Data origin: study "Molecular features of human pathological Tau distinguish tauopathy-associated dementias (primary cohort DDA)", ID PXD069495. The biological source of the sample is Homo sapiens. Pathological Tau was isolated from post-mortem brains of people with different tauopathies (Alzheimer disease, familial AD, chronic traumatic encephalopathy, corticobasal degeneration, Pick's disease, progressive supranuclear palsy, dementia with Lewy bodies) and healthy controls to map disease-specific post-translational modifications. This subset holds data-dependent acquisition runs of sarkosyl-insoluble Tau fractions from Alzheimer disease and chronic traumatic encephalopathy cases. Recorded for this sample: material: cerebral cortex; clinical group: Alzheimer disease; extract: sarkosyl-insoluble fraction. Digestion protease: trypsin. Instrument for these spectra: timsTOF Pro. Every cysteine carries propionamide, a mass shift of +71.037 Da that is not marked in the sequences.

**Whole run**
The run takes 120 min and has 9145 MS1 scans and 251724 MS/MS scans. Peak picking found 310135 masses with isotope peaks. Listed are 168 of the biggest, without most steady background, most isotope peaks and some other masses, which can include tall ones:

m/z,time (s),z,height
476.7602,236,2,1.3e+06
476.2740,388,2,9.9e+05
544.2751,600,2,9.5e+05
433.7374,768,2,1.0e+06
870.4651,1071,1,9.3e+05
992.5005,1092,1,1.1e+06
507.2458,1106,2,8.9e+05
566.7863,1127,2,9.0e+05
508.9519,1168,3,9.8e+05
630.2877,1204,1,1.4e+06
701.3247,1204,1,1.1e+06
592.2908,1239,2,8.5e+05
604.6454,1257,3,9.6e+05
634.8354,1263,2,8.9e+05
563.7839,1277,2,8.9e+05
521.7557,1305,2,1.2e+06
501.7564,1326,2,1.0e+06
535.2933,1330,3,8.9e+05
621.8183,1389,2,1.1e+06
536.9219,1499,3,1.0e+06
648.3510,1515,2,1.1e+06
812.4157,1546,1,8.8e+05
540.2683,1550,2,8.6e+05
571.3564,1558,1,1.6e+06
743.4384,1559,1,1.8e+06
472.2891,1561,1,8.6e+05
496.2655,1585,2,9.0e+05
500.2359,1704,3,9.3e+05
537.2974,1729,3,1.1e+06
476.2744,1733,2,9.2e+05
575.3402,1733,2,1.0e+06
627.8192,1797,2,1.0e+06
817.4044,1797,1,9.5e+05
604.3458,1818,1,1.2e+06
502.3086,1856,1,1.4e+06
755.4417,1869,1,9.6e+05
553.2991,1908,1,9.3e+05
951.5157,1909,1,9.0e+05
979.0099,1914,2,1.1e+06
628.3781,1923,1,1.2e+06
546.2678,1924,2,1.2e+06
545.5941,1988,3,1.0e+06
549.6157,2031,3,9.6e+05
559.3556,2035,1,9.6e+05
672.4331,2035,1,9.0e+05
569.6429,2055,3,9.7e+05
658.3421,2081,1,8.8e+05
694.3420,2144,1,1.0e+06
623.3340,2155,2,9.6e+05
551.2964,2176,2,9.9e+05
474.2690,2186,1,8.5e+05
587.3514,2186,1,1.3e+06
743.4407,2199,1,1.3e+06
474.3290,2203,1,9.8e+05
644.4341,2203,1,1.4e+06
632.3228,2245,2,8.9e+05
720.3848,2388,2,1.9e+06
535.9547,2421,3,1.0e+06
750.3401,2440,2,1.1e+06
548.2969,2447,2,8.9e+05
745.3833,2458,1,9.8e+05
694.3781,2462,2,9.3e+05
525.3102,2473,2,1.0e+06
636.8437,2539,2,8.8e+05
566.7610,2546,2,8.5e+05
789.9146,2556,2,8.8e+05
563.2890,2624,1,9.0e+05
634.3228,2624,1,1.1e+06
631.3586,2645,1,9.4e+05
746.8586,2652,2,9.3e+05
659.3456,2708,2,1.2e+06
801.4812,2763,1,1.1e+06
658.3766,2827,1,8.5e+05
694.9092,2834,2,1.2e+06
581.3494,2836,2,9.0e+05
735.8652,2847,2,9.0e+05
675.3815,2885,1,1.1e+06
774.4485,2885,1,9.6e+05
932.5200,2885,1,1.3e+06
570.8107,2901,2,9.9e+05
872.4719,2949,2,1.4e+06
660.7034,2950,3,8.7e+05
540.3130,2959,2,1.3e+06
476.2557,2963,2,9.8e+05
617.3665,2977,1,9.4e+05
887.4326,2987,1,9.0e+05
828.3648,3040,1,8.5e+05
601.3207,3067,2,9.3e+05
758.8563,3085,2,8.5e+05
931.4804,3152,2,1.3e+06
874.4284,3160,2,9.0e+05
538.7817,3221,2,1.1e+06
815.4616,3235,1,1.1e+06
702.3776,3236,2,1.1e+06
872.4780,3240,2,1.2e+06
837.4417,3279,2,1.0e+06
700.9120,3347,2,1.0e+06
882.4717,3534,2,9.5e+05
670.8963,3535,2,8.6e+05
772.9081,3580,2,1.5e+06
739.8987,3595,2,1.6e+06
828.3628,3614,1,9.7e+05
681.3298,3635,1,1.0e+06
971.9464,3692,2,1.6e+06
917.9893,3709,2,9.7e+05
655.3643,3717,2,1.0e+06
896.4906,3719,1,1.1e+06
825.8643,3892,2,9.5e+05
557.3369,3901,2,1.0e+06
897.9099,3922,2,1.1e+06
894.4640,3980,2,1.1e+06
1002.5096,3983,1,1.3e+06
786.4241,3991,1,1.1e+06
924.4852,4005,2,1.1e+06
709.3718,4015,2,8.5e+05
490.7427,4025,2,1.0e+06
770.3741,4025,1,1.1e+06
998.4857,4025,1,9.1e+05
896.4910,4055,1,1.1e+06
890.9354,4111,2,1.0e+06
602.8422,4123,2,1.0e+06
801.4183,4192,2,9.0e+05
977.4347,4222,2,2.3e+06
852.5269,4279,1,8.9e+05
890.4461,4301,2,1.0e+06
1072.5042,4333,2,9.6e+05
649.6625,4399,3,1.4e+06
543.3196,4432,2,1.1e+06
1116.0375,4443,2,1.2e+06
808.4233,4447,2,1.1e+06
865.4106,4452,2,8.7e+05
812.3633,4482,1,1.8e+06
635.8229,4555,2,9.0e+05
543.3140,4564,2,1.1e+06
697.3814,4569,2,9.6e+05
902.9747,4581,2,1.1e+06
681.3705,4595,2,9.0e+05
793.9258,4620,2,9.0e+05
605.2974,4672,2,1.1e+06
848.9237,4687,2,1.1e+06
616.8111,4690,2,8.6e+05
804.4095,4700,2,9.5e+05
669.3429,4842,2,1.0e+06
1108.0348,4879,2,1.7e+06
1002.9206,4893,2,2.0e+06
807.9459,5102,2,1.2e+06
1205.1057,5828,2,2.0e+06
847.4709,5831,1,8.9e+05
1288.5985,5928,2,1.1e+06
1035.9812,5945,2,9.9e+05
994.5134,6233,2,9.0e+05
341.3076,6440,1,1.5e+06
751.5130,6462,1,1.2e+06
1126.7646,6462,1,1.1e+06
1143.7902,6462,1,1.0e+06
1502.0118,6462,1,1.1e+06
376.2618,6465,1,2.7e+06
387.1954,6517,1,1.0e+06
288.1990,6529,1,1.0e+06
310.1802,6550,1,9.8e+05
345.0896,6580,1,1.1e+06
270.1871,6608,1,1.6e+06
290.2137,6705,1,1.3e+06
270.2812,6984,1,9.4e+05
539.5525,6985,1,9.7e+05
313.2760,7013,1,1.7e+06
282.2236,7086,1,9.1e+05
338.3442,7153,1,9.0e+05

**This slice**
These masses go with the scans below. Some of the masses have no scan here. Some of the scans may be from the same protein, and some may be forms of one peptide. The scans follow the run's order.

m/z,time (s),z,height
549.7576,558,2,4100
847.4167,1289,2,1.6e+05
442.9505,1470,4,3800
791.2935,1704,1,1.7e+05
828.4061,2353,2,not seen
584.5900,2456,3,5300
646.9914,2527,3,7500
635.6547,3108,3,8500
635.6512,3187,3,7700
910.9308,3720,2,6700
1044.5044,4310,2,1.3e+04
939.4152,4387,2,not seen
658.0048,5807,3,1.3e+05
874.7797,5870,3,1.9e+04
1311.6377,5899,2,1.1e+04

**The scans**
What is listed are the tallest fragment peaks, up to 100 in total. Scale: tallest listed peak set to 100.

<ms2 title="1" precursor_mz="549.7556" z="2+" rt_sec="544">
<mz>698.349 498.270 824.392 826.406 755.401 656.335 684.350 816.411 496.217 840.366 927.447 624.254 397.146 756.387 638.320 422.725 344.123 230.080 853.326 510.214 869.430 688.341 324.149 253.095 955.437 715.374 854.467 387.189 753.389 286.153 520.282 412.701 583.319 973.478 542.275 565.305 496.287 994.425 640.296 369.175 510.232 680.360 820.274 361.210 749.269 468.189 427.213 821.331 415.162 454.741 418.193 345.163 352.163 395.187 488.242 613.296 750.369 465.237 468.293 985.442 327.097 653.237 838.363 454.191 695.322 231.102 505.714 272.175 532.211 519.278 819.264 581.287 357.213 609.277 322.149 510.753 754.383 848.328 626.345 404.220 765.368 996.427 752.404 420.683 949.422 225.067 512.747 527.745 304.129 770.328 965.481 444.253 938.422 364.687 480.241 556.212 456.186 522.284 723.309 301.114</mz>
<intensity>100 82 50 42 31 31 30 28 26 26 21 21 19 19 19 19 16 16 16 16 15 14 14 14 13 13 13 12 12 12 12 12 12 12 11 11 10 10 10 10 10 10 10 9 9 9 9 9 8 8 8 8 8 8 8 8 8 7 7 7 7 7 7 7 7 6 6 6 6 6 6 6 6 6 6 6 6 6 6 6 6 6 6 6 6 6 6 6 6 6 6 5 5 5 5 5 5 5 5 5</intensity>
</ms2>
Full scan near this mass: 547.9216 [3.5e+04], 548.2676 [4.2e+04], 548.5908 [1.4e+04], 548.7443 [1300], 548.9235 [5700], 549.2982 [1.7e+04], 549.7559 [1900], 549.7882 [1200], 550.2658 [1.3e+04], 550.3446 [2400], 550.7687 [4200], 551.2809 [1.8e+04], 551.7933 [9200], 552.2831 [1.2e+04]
Annotated peaks: [(230.080, "b2"), (327.097, "b3-NH3"), (344.123, "b3"), (361.210, "y3"), (397.146, "b4-H2O"), (415.162, "b4"), (468.189, "b8-NH3²⁺"), (498.270, "y4"), (684.350, "y5"), (853.326, "b7"), (869.430, "y7")]
Ranked matches: {"NDNAWHDVK": 0.99}
Protein: Neurexin-1 (NRXN1, Q9ULB1) (or a close relative)

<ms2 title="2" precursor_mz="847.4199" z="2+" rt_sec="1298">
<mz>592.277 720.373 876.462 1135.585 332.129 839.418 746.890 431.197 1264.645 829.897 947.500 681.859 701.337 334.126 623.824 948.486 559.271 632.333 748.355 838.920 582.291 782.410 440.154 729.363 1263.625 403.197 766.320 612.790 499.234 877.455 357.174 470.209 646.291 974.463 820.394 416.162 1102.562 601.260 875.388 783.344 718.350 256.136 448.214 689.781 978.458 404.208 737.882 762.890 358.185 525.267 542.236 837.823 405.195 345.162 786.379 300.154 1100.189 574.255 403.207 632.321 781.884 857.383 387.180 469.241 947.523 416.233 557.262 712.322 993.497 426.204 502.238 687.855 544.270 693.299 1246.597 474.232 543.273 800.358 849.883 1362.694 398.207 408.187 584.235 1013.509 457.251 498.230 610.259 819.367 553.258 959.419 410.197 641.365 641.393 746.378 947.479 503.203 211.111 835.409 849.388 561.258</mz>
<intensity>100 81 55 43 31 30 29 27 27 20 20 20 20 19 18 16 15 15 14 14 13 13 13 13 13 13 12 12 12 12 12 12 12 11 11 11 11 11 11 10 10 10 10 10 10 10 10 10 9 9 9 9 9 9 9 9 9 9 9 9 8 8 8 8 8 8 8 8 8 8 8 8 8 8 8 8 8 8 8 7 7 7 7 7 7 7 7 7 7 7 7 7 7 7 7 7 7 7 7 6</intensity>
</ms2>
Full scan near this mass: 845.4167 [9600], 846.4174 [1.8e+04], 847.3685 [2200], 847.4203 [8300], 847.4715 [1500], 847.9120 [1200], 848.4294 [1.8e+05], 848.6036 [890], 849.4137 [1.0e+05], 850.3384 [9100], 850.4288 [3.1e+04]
Annotated peaks: [(300.154, "int AEV"), (332.129, "b3"), (408.187, "y3"), (431.197, "b4"), (542.236, "b5-NH3"), (543.273, "b11-NH3²⁺"), (574.255, "y5-H2O"), (592.277, "y5"), (632.321, "y12²⁺"), (646.291, "b6"), (681.859, "y13²⁺"), (720.373, "y6"), (746.378, "y14²⁺"), (781.884, "y15²⁺"), (800.358, "b8-H2O"), (857.383, "b9-H2O"), (875.388, "b9"), (876.462, "y8"), (947.500, "y9"), (974.463, "b10"), (1102.562, "b11"), (1135.585, "y11"), (1246.597, "y12-NH3"), (1263.625, "y12"), (1362.694, "y13")]
Ranked matches: {"MAEVQSTAGVKPSCSK": 0.99}
Protein: Neurexin-1 (NRXN1, Q9ULB1)

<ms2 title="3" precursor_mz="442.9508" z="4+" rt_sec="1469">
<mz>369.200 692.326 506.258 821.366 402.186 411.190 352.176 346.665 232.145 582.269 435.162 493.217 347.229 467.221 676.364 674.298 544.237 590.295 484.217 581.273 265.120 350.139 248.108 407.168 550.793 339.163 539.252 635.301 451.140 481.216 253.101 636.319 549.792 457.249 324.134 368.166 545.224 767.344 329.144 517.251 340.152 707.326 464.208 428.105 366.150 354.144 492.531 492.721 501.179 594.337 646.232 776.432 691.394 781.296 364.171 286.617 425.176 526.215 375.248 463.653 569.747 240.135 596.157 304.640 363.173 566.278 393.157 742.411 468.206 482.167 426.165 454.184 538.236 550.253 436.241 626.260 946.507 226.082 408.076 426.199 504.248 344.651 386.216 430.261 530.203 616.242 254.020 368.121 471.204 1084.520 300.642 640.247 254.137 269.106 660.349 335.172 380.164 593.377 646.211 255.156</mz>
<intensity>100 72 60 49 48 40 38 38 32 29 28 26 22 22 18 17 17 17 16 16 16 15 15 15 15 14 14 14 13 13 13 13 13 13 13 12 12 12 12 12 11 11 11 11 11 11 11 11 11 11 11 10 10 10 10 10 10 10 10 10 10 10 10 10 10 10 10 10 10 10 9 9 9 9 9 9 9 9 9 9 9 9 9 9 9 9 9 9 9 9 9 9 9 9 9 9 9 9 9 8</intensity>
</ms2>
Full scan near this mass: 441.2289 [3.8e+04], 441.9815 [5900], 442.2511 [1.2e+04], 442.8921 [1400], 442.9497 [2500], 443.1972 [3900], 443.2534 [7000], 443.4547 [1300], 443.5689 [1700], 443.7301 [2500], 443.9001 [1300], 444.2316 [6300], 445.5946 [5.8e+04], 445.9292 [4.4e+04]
Annotated peaks: [(232.145, "y2"), (339.163, "b3-H2O"), (340.152, "b3-NH3"), (346.665, "y6²⁺"), (352.176, "y3-NH3"), (369.200, "y3"), (402.186, "y7-H2O²⁺"), (411.190, "y7²⁺"), (467.221, "b4-H2O"), (468.206, "b4-NH3"), (492.721, "y8²⁺"), (506.258, "y4"), (581.273, "b5-H2O"), (635.301, "y5"), (692.326, "y6"), (767.344, "b6-H2O"), (821.366, "y7")]
Ranked matches: {"QIDQNWYEGEHHGR": 0.99}
Protein: Sorbin and SH3 domain-containing protein 1 (SORBS1, Q9BX66)

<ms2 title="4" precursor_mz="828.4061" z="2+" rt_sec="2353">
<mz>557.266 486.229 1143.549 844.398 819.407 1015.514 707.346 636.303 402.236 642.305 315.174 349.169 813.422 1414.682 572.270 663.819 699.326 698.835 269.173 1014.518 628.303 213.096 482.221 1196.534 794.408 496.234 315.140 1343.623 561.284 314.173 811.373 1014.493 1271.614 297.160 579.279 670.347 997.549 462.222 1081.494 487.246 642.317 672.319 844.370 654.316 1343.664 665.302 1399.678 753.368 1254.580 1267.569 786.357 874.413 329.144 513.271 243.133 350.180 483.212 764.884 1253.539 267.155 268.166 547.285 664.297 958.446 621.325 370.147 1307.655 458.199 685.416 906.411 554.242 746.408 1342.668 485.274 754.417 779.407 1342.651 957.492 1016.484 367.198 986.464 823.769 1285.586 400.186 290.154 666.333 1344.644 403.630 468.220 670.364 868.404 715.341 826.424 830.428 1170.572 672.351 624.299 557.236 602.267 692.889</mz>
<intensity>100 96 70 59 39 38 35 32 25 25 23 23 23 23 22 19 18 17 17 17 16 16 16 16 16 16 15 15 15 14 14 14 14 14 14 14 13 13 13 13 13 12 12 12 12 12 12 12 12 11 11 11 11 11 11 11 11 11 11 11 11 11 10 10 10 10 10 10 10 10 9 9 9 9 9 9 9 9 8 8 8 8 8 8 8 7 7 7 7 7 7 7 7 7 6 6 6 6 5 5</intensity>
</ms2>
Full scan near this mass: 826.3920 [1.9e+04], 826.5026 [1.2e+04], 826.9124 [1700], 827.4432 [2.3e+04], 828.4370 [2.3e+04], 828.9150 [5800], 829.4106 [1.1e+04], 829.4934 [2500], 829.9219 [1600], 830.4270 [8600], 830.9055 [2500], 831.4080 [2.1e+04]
Annotated peaks: [(243.133, "b2"), (314.173, "b3"), (329.144, "int AQE"), (349.169, "y3"), (367.198, "b4-H2O"), (468.220, "y4-H2O"), (485.274, "a5"), (486.229, "y4"), (496.234, "b5-NH3"), (513.271, "b5"), (557.266, "y5"), (572.270, "y10²⁺"), (624.299, "b6-H2O"), (636.303, "y11²⁺"), (642.305, "b6"), (654.316, "b12²⁺"), (670.347, "y6"), (698.835, "y13-NH3²⁺"), (699.326, "b7"), (707.346, "y13²⁺"), (794.408, "b8-H2O"), (819.407, "precursor-H2O²⁺"), (844.398, "y7"), (957.492, "y8"), (986.464, "b9"), (1014.493, "y9"), (1143.549, "y10"), (1170.572, "b11"), (1254.580, "y11-NH3"), (1271.614, "y11"), (1307.655, "b12"), (1342.651, "y12"), (1343.664, "y12 iso1")]
Ranked matches: {"ELAAQEGLCIAHSDK": 0.99}
Protein: Metabotropic glutamate receptor 1 (GRM1, Q13255)

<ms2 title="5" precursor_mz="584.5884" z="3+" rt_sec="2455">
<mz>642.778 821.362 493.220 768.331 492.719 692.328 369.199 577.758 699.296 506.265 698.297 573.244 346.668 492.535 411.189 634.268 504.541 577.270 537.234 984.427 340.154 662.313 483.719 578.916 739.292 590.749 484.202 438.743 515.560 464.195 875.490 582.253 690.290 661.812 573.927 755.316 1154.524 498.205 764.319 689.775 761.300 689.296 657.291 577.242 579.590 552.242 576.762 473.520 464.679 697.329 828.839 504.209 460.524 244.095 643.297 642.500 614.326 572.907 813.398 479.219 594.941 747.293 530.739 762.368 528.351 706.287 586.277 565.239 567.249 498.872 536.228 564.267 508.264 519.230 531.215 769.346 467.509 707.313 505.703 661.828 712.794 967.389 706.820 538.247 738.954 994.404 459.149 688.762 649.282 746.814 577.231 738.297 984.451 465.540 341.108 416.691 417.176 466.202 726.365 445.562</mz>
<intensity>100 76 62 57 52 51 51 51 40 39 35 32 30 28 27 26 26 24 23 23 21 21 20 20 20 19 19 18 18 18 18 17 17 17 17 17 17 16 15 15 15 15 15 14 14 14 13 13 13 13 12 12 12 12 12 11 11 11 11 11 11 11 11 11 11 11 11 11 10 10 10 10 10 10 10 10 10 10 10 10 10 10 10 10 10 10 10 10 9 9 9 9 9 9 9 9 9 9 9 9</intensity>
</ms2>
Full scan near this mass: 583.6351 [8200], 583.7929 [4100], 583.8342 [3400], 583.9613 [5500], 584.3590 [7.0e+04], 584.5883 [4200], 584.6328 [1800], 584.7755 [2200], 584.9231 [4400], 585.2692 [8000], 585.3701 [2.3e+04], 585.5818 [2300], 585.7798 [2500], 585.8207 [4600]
Relative to scan 3, this peptide measures about 17.03 Da lighter. The peaks in common include scan 3's y3, y4, y6, y6²⁺, y7, y7²⁺ and y8²⁺.
Annotated peaks: [(340.154, "b3"), (346.668, "y6²⁺"), (369.199, "y3"), (411.189, "y7²⁺"), (464.195, "int NWY"), (483.719, "y8-H2O²⁺"), (484.202, "y8-NH3²⁺"), (492.719, "y8²⁺"), (493.220, "y8²⁺ iso1"), (506.265, "y4"), (576.762, "y9-H2O²⁺"), (577.242, "y9-NH3²⁺"), (578.916, "precursor-NH3³⁺"), (582.253, "b5"), (634.268, "y10-NH3²⁺"), (642.778, "y10²⁺"), (692.328, "y6"), (698.297, "y11-NH3²⁺"), (706.820, "y11²⁺"), (755.316, "y12-H2O²⁺"), (764.319, "y12²⁺"), (768.331, "b6"), (821.362, "y7"), (967.389, "y8-NH3"), (984.427, "y8")]
Ranked matches: {"[-17.0265]-QIDQNWYEGEHHGR": 0.99}
Protein: Sorbin and SH3 domain-containing protein 1 (SORBS1, Q9BX66)

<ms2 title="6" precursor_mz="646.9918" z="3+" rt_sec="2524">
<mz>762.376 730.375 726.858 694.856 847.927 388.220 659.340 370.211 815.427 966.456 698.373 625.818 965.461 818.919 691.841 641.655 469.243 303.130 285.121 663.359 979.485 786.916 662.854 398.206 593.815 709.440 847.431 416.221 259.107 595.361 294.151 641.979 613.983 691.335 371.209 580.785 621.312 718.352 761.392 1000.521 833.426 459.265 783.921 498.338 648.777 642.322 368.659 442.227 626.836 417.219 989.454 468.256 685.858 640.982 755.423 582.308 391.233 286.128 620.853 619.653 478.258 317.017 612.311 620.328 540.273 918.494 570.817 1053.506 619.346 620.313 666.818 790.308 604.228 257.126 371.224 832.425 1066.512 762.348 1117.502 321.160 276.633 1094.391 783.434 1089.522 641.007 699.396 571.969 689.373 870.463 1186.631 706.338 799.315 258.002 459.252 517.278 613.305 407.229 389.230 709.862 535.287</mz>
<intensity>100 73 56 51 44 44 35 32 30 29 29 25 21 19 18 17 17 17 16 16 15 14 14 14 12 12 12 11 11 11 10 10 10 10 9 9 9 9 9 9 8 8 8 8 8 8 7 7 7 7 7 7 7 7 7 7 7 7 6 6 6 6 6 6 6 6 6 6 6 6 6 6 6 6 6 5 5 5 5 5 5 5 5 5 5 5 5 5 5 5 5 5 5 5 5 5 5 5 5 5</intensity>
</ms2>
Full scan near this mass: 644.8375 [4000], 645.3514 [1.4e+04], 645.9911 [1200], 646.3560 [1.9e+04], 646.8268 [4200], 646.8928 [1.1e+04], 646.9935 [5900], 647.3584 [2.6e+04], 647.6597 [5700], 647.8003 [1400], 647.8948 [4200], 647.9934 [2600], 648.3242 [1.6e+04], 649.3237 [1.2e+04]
Annotated peaks: [(285.121, "b4-H2O"), (294.151, "y2"), (303.130, "b4"), (388.220, "a5"), (398.206, "b5-H2O"), (407.229, "y3"), (416.221, "b5"), (459.252, "y7²⁺"), (469.243, "b6-H2O"), (535.287, "y4"), (540.273, "b7-H2O"), (580.785, "b12-H2O²⁺"), (582.308, "y9²⁺"), (593.815, "y10-CH4SO²⁺"), (625.818, "y10²⁺"), (640.982, "precursor-H2O³⁺"), (659.340, "y11-CH4SO²⁺"), (691.335, "y11²⁺"), (694.856, "y12-CH4SO²⁺"), (718.352, "y12-NH3²⁺"), (726.858, "y12²⁺"), (730.375, "y13-CH4SO²⁺"), (761.392, "y6"), (762.376, "y13²⁺"), (786.916, "y14-CH4SO²⁺"), (815.427, "y15-CH4SO²⁺"), (818.919, "y14²⁺"), (847.431, "y15²⁺"), (1186.631, "y10-CH4SO")]
Ranked matches: {"SGTGIAAMSVM[+15.9949]RPEQIM[+15.9949]K": 0.98}
Protein: V-type proton ATPase 16 kDa proteolipid subunit c (ATP6V0C, P27449)

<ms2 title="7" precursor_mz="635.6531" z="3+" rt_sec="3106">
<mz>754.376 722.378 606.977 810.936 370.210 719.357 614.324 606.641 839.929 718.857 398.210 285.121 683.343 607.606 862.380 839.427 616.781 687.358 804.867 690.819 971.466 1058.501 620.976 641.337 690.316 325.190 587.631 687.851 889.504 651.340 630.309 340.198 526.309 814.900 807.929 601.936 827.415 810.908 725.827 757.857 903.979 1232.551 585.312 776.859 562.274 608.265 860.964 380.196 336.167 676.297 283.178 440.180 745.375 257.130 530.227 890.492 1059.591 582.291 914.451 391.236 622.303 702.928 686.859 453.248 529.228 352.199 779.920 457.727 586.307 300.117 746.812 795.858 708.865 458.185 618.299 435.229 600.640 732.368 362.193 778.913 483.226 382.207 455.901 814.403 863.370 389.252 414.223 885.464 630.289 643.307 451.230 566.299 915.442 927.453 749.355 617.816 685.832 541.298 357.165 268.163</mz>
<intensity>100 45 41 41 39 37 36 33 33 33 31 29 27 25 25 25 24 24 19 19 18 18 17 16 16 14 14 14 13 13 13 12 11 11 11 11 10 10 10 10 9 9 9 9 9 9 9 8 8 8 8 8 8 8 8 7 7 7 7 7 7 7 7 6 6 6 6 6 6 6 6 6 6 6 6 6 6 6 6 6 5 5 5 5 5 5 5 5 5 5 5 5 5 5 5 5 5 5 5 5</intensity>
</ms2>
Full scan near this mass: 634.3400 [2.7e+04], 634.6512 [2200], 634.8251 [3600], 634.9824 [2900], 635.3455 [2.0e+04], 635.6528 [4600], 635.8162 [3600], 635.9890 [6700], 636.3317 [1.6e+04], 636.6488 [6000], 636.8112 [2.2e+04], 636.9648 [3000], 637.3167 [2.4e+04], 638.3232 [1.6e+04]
Annotated peaks: [(285.121, "b4"), (370.210, "a5"), (380.196, "b5-H2O"), (391.236, "y3"), (398.210, "b5"), (451.230, "b6-H2O"), (587.631, "y16³⁺"), (606.641, "y17³⁺"), (606.977, "y17³⁺ iso1"), (617.816, "y10²⁺"), (651.340, "y11-CH4SO²⁺"), (683.343, "y11²⁺"), (686.859, "y12-CH4SO²⁺"), (718.857, "y12²⁺"), (719.357, "y12²⁺ iso1"), (722.378, "y13-CH4SO²⁺"), (745.375, "y13-H2O²⁺"), (749.355, "b15-NH3²⁺"), (754.376, "y13²⁺"), (757.857, "b15²⁺"), (778.913, "y14-CH4SO²⁺"), (810.908, "y14²⁺"), (814.403, "b16²⁺"), (839.427, "y15²⁺"), (839.929, "y15²⁺ iso1")]
Ranked matches: {"SGT[-18.0106]GIAAMSVM[+15.9949]RPEQIMK": 0.15, "S[-18.0106]GTGIAAMSVM[+15.9949]RPEQIMK": 0.15, "SGT[-18.0106]GIAAM[+15.9949]SVMRPEQIMK": 0.05, "another sequence or form": 0.65}
The site of the modification is ambiguous.
Protein: V-type proton ATPase 16 kDa proteolipid subunit c (ATP6V0C, P27449), if the peptide is right

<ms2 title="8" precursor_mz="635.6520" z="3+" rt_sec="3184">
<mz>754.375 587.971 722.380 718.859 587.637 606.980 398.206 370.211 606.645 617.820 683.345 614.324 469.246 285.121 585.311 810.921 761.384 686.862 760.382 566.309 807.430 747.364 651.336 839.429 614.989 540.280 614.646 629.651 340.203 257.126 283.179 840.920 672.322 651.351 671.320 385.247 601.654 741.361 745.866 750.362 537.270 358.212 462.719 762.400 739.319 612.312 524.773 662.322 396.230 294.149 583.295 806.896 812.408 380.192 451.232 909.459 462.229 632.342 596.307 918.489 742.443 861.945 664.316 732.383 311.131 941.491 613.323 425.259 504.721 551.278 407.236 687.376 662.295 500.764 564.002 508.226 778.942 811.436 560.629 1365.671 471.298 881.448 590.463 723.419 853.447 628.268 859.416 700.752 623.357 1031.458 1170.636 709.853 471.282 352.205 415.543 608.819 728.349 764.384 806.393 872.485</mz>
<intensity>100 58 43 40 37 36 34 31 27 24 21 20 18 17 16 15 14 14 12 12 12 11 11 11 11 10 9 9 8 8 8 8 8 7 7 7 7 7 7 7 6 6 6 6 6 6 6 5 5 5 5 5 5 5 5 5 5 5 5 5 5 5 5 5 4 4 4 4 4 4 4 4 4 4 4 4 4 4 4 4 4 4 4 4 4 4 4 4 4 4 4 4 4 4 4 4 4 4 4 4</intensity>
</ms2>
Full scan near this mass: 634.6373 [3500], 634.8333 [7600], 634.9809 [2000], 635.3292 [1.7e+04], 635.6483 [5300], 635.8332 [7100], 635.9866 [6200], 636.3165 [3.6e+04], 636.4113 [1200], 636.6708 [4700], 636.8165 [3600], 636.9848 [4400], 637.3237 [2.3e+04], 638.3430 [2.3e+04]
Against scan 6, the neutral mass is about 34.02 Da lighter. Shared peaks include scan 6's y2, y3 and y6.
Annotated peaks: [(257.126, "a4"), (285.121, "b4"), (294.149, "y2"), (370.211, "a5"), (380.192, "b5-H2O"), (398.206, "b5"), (407.236, "y3"), (451.232, "b6-H2O"), (469.246, "b6"), (471.298, "y4-CH4SO"), (524.773, "y8²⁺"), (540.280, "b7"), (587.637, "y16³⁺"), (587.971, "y16³⁺ iso1"), (606.645, "y17³⁺"), (606.980, "y17³⁺ iso1"), (608.819, "y10-H2O²⁺"), (612.312, "b13-H2O²⁺"), (614.324, "precursor-CH4SO³⁺"), (617.820, "y10²⁺"), (629.651, "precursor-H2O³⁺"), (671.320, "b8"), (683.345, "y11²⁺"), (686.862, "y12-CH4SO²⁺"), (709.853, "y12-H2O²⁺"), (718.859, "y12²⁺"), (722.380, "y13-CH4SO²⁺"), (741.361, "b15-NH3²⁺"), (745.866, "y13-NH3²⁺"), (754.375, "y13²⁺"), (761.384, "y6"), (806.393, "b16²⁺"), (806.896, "b16²⁺ iso1"), (807.430, "y15-CH4SO²⁺"), (810.921, "y14²⁺"), (839.429, "y15²⁺"), (909.459, "y17²⁺"), (1170.636, "y10-CH4SO"), (1365.671, "y11")]
Ranked matches: {"SGT[-18.0106]GIAAMSVMRPEQIM[+15.9949]K": 0.75, "S[-18.0106]GTGIAAMSVMRPEQIM[+15.9949]K": 0.10, "another sequence or form": 0.15}
The site of the modification is ambiguous.
Protein: V-type proton ATPase 16 kDa proteolipid subunit c (ATP6V0C, P27449)

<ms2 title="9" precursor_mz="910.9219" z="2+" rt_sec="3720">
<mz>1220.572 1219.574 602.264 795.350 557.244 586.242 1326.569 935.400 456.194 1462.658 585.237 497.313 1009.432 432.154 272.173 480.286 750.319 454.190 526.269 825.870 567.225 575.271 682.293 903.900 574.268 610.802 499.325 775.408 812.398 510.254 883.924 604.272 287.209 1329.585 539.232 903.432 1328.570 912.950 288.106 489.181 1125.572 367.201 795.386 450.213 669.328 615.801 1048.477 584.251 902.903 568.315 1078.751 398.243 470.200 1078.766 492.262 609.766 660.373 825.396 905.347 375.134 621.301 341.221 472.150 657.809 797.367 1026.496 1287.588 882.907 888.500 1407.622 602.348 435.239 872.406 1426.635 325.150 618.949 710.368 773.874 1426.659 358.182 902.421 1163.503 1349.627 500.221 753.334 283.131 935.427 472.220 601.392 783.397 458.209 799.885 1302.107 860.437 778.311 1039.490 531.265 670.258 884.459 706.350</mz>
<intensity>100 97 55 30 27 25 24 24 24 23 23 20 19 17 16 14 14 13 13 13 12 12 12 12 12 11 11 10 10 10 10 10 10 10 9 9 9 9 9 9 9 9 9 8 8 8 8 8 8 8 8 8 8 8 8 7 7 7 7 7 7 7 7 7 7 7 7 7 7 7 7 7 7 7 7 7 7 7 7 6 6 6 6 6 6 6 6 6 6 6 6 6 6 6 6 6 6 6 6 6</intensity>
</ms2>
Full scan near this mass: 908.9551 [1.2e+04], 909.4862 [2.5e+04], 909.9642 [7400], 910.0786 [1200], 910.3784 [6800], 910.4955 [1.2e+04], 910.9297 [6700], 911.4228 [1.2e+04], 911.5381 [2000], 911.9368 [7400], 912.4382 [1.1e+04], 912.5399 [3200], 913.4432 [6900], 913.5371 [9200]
Annotated peaks: [(272.173, "y2"), (375.134, "int MNE"), (432.154, "int GMNE"), (435.239, "y3"), (456.194, "b5-NH3"), (492.262, "y4"), (574.268, "a6"), (584.251, "b6-H2O"), (585.237, "b6-NH3"), (602.264, "b6"), (604.272, "y5-NH3"), (621.301, "y5"), (682.293, "b7-NH3"), (778.311, "y6-NH3"), (795.350, "y6"), (795.386, "b8-NH3"), (797.367, "y13²⁺"), (812.398, "b8"), (825.870, "y14²⁺"), (902.421, "precursor-NH3²⁺"), (1009.432, "y8"), (1026.496, "b10"), (1219.574, "y10"), (1220.572, "y10 iso1"), (1329.585, "b12"), (1462.658, "y12")]
Ranked matches: {"GIGMNEPLVDCEGYPR": 0.99}
Protein: 26S proteasome non-ATPase regulatory subunit 9 (PSMD9, O00233)

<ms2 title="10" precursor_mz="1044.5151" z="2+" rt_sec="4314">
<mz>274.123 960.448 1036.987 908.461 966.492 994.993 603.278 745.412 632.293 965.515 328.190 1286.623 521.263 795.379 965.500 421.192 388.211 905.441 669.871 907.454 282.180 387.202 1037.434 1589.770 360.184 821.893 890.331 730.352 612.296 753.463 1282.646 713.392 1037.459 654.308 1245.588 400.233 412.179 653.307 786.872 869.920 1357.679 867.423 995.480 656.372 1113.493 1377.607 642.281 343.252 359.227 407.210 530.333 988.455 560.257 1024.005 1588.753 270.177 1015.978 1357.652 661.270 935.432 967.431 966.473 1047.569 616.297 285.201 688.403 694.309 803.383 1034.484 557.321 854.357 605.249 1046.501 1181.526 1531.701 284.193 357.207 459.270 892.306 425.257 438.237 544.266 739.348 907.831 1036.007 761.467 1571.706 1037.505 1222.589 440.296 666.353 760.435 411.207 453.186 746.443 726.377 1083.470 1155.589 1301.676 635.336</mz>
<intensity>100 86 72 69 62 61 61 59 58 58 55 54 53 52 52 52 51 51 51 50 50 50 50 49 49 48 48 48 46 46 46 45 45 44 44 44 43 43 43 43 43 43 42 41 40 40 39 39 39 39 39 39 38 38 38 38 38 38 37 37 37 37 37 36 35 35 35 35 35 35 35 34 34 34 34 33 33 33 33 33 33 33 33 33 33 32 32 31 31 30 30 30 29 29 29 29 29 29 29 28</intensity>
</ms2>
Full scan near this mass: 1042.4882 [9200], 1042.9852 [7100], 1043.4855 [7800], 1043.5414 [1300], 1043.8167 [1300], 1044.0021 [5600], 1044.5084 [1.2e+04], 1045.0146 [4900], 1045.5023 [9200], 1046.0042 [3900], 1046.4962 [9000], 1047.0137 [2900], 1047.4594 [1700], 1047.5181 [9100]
Annotated peaks: [(274.123, "b2"), (387.202, "b3"), (530.333, "y5"), (557.321, "b5"), (688.403, "y7"), (745.412, "y8"), (907.454, "a8"), (935.432, "b8"), (965.500, "y10"), (994.993, "y19²⁺"), (1036.007, "precursor-NH3²⁺"), (1282.646, "y13-H2O"), (1357.679, "y14"), (1531.701, "y15"), (1571.706, "y16-NH3"), (1588.753, "y16")]
Ranked matches: {"VCLIGCGFSTGYGSAVNVAK": 0.99}
Protein: Alcohol dehydrogenase 1A (ADH1A, P07327) (or a close relative)

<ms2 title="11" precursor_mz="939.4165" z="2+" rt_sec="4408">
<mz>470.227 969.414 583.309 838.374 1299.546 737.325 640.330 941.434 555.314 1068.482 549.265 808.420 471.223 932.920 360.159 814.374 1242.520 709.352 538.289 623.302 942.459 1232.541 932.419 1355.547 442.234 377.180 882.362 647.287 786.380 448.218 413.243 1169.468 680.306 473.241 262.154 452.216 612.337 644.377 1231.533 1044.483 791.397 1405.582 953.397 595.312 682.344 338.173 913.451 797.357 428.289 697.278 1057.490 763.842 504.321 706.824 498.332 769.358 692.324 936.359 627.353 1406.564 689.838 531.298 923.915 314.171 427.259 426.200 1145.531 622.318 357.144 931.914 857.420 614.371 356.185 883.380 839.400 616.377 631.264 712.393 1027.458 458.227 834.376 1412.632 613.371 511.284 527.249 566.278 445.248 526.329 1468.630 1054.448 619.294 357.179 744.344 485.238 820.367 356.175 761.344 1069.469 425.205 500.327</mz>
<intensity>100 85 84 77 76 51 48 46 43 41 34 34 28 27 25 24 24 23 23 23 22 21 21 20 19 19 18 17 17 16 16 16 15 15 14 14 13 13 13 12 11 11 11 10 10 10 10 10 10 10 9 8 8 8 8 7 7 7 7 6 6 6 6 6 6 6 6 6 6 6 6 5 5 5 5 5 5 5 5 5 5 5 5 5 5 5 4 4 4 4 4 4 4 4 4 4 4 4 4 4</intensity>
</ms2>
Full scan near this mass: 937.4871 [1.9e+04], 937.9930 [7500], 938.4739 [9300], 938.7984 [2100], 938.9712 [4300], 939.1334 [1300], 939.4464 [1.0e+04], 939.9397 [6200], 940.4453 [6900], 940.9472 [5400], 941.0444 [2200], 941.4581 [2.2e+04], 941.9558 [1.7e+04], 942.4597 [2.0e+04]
Annotated peaks: [(360.159, "b3"), (445.248, "a4"), (473.241, "b4"), (538.289, "y4"), (595.312, "y5"), (619.294, "a5"), (647.287, "b5"), (682.344, "y6"), (936.359, "b7"), (942.459, "y8"), (1057.490, "y9"), (1231.533, "y10"), (1405.582, "y11")]
Ranked matches: {"DPFLCCDPYSGDLYK": 0.90}
Protein: Kelch repeat and BTB domain-containing protein 6 (KBTBD6, Q86V97)

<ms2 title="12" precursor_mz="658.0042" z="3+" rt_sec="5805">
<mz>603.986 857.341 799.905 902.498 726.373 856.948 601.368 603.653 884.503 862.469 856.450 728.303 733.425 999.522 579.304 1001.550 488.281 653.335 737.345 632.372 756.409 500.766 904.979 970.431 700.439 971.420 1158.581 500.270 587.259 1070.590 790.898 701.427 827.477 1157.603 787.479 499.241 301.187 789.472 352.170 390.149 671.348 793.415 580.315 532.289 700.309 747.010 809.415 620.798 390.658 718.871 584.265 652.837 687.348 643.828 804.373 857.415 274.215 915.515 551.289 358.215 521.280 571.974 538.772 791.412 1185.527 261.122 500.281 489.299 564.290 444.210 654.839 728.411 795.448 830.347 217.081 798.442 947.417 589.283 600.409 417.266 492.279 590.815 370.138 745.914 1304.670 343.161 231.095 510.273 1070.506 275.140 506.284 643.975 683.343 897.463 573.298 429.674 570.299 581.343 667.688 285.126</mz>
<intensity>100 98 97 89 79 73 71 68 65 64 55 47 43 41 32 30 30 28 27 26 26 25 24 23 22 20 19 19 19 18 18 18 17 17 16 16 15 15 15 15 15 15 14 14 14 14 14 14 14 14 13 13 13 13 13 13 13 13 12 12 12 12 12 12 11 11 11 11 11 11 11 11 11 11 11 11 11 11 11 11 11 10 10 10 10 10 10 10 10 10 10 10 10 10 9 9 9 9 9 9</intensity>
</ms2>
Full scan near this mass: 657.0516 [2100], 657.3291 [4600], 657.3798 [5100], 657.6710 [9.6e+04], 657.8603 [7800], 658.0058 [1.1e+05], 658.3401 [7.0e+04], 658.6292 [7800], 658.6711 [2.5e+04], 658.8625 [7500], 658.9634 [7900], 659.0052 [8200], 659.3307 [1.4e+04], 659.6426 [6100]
Annotated peaks: [(261.122, "b2"), (301.187, "y3"), (352.170, "int FFG"), (358.215, "y7-H2O²⁺"), (500.270, "y9²⁺"), (521.280, "b4"), (570.299, "y11-H2O²⁺"), (579.304, "y11²⁺"), (603.653, "y16³⁺"), (603.986, "y16³⁺ iso1"), (632.372, "y6"), (643.828, "y12-H2O²⁺"), (652.837, "y12²⁺"), (726.373, "y13²⁺"), (733.425, "y7"), (790.898, "y14-H2O²⁺"), (799.905, "y14²⁺"), (856.450, "y15²⁺"), (856.948, "y15²⁺ iso1"), (862.469, "y8"), (904.979, "y16²⁺"), (999.522, "y9"), (1157.603, "y11"), (1304.670, "y12")]
Ranked matches: {"YPIFFFGTHETAFLGPK": 0.99}
Protein: Hepatoma-derived growth factor-related protein 3 (HDGFL3, Q9Y3E1) (or a close relative)

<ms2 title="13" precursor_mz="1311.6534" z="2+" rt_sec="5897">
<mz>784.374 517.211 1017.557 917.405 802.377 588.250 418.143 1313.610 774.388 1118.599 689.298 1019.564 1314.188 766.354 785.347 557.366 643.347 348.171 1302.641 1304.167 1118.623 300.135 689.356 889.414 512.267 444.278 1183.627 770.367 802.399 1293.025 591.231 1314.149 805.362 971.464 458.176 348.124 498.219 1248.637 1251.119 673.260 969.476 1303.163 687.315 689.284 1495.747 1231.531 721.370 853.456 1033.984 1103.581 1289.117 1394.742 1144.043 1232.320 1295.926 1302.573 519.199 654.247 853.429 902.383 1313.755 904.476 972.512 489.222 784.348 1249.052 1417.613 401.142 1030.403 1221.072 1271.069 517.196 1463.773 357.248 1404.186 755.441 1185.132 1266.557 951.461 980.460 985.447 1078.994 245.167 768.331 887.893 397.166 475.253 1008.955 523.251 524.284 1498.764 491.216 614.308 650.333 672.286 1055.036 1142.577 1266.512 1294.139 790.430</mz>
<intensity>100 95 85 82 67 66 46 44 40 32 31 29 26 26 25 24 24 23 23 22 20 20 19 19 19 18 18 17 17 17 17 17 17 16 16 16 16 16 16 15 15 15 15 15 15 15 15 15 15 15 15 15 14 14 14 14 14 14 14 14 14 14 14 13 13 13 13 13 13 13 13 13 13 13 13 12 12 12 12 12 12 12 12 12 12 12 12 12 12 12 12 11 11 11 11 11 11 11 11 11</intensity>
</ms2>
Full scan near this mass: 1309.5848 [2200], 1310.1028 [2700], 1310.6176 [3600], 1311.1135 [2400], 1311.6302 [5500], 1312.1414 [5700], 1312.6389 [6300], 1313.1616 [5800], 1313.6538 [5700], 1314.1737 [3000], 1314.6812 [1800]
Annotated peaks: [(357.248, "y3"), (418.143, "b3"), (444.278, "y4"), (517.211, "b4"), (557.366, "y5"), (588.250, "b5"), (689.298, "b6"), (689.356, "y12-NH3²⁺"), (784.374, "b7-H2O"), (785.347, "b7-NH3"), (802.377, "b7"), (853.456, "y15²⁺"), (889.414, "a8"), (917.405, "b8"), (1017.557, "y9"), (1118.599, "y10"), (1302.641, "precursor-H2O²⁺"), (1303.163, "precursor-NH3²⁺"), (1394.742, "y12"), (1495.747, "y13")]
Ranked matches: {"CENVATLDPITFETPESFISLPK": 0.99}
Protein: Neurexin-1 (NRXN1, Q9ULB1)

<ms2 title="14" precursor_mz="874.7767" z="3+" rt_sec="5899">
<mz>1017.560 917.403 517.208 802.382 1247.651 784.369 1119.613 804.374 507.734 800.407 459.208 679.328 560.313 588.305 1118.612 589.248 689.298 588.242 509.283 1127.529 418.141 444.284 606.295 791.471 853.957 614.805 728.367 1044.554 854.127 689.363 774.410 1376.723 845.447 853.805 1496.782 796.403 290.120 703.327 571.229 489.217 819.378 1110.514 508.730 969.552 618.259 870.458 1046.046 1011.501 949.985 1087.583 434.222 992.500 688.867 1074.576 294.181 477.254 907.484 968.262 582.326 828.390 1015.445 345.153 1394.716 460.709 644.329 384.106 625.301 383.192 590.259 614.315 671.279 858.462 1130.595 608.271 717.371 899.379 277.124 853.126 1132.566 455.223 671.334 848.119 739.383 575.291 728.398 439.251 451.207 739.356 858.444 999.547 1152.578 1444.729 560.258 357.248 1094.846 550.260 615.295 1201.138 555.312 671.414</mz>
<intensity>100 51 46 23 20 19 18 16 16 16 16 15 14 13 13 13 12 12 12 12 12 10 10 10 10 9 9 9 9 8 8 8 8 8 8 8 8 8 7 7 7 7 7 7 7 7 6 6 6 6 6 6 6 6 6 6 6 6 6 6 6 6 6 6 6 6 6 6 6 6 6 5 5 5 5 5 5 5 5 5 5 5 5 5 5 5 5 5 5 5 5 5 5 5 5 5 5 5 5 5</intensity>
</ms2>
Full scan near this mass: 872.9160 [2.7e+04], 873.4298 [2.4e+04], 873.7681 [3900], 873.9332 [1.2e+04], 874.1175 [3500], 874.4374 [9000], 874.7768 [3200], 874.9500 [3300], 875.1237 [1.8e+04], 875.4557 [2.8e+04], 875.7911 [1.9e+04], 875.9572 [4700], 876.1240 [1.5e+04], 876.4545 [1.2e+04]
The same neutral mass as scan 13, at another charge and at about the same time. Recurring here: scan 13's b6, b7, b8, y3, y4, y9, y10 and y12.
Annotated peaks: [(357.248, "y3"), (418.141, "b3"), (444.284, "y4"), (509.283, "y9²⁺"), (517.208, "b4"), (571.229, "b5-NH3"), (588.242, "b5"), (588.305, "int PITFE"), (671.279, "b6-H2O"), (688.867, "y12-H2O²⁺"), (689.298, "b6"), (689.363, "y12-NH3²⁺"), (739.383, "y13-H2O²⁺"), (784.369, "b7-H2O"), (791.471, "y7"), (796.403, "y14-NH3²⁺"), (802.382, "b7"), (899.379, "b8-H2O"), (917.403, "b8"), (999.547, "y9-H2O"), (1017.560, "y9"), (1044.554, "y19-H2O²⁺"), (1110.514, "b10-NH3"), (1118.612, "y10"), (1119.613, "y10 iso1"), (1127.529, "b10"), (1247.651, "y11"), (1376.723, "y12-H2O"), (1394.716, "y12")]
Ranked matches: {"CENVATLDPITFETPESFISLPK": 0.99}
Protein: Neurexin-1 (NRXN1, Q9ULB1)

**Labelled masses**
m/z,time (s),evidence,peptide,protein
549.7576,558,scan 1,NDNAWHDVK,NRXN1 (or a close relative)
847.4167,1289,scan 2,MAEVQSTAGVKPSCSK,NRXN1
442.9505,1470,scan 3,QIDQNWYEGEHHGR,SORBS1
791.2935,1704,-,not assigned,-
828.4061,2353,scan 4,ELAAQEGLCIAHSDK,GRM1
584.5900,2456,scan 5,[-17.0265]-QIDQNWYEGEHHGR,SORBS1
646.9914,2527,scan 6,SGTGIAAMSVM[+15.9949]RPEQIM[+15.9949]K,ATP6V0C
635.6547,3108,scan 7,SGT[-18.0106]GIAAMSVM[+15.9949]RPEQIMK (only a guess),"ATP6V0C, if the peptide is right"
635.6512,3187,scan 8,SGT[-18.0106]GIAAMSVMRPEQIM[+15.9949]K (site uncertain),ATP6V0C
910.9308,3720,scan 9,GIGMNEPLVDCEGYPR,PSMD9
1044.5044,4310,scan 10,VCLIGCGFSTGYGSAVNVAK,ADH1A (or a close relative)
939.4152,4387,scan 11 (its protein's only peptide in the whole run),DPFLCCDPYSGDLYK,KBTBD6 (rests on one peptide)
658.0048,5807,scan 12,YPIFFFGTHETAFLGPK,HDGFL3 (or a close relative)
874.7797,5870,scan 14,CENVATLDPITFETPESFISLPK,NRXN1
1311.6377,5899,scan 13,CENVATLDPITFETPESFISLPK,NRXN1

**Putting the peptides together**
- Scans 1, 2, 13 and 14: 3 peptides of Neurexin-1 (NRXN1, Q9ULB1). These scans cover residues 363-371, 473-495 and 659-674 of its 1477 residues. 1 of the peptides could also come from a close relative.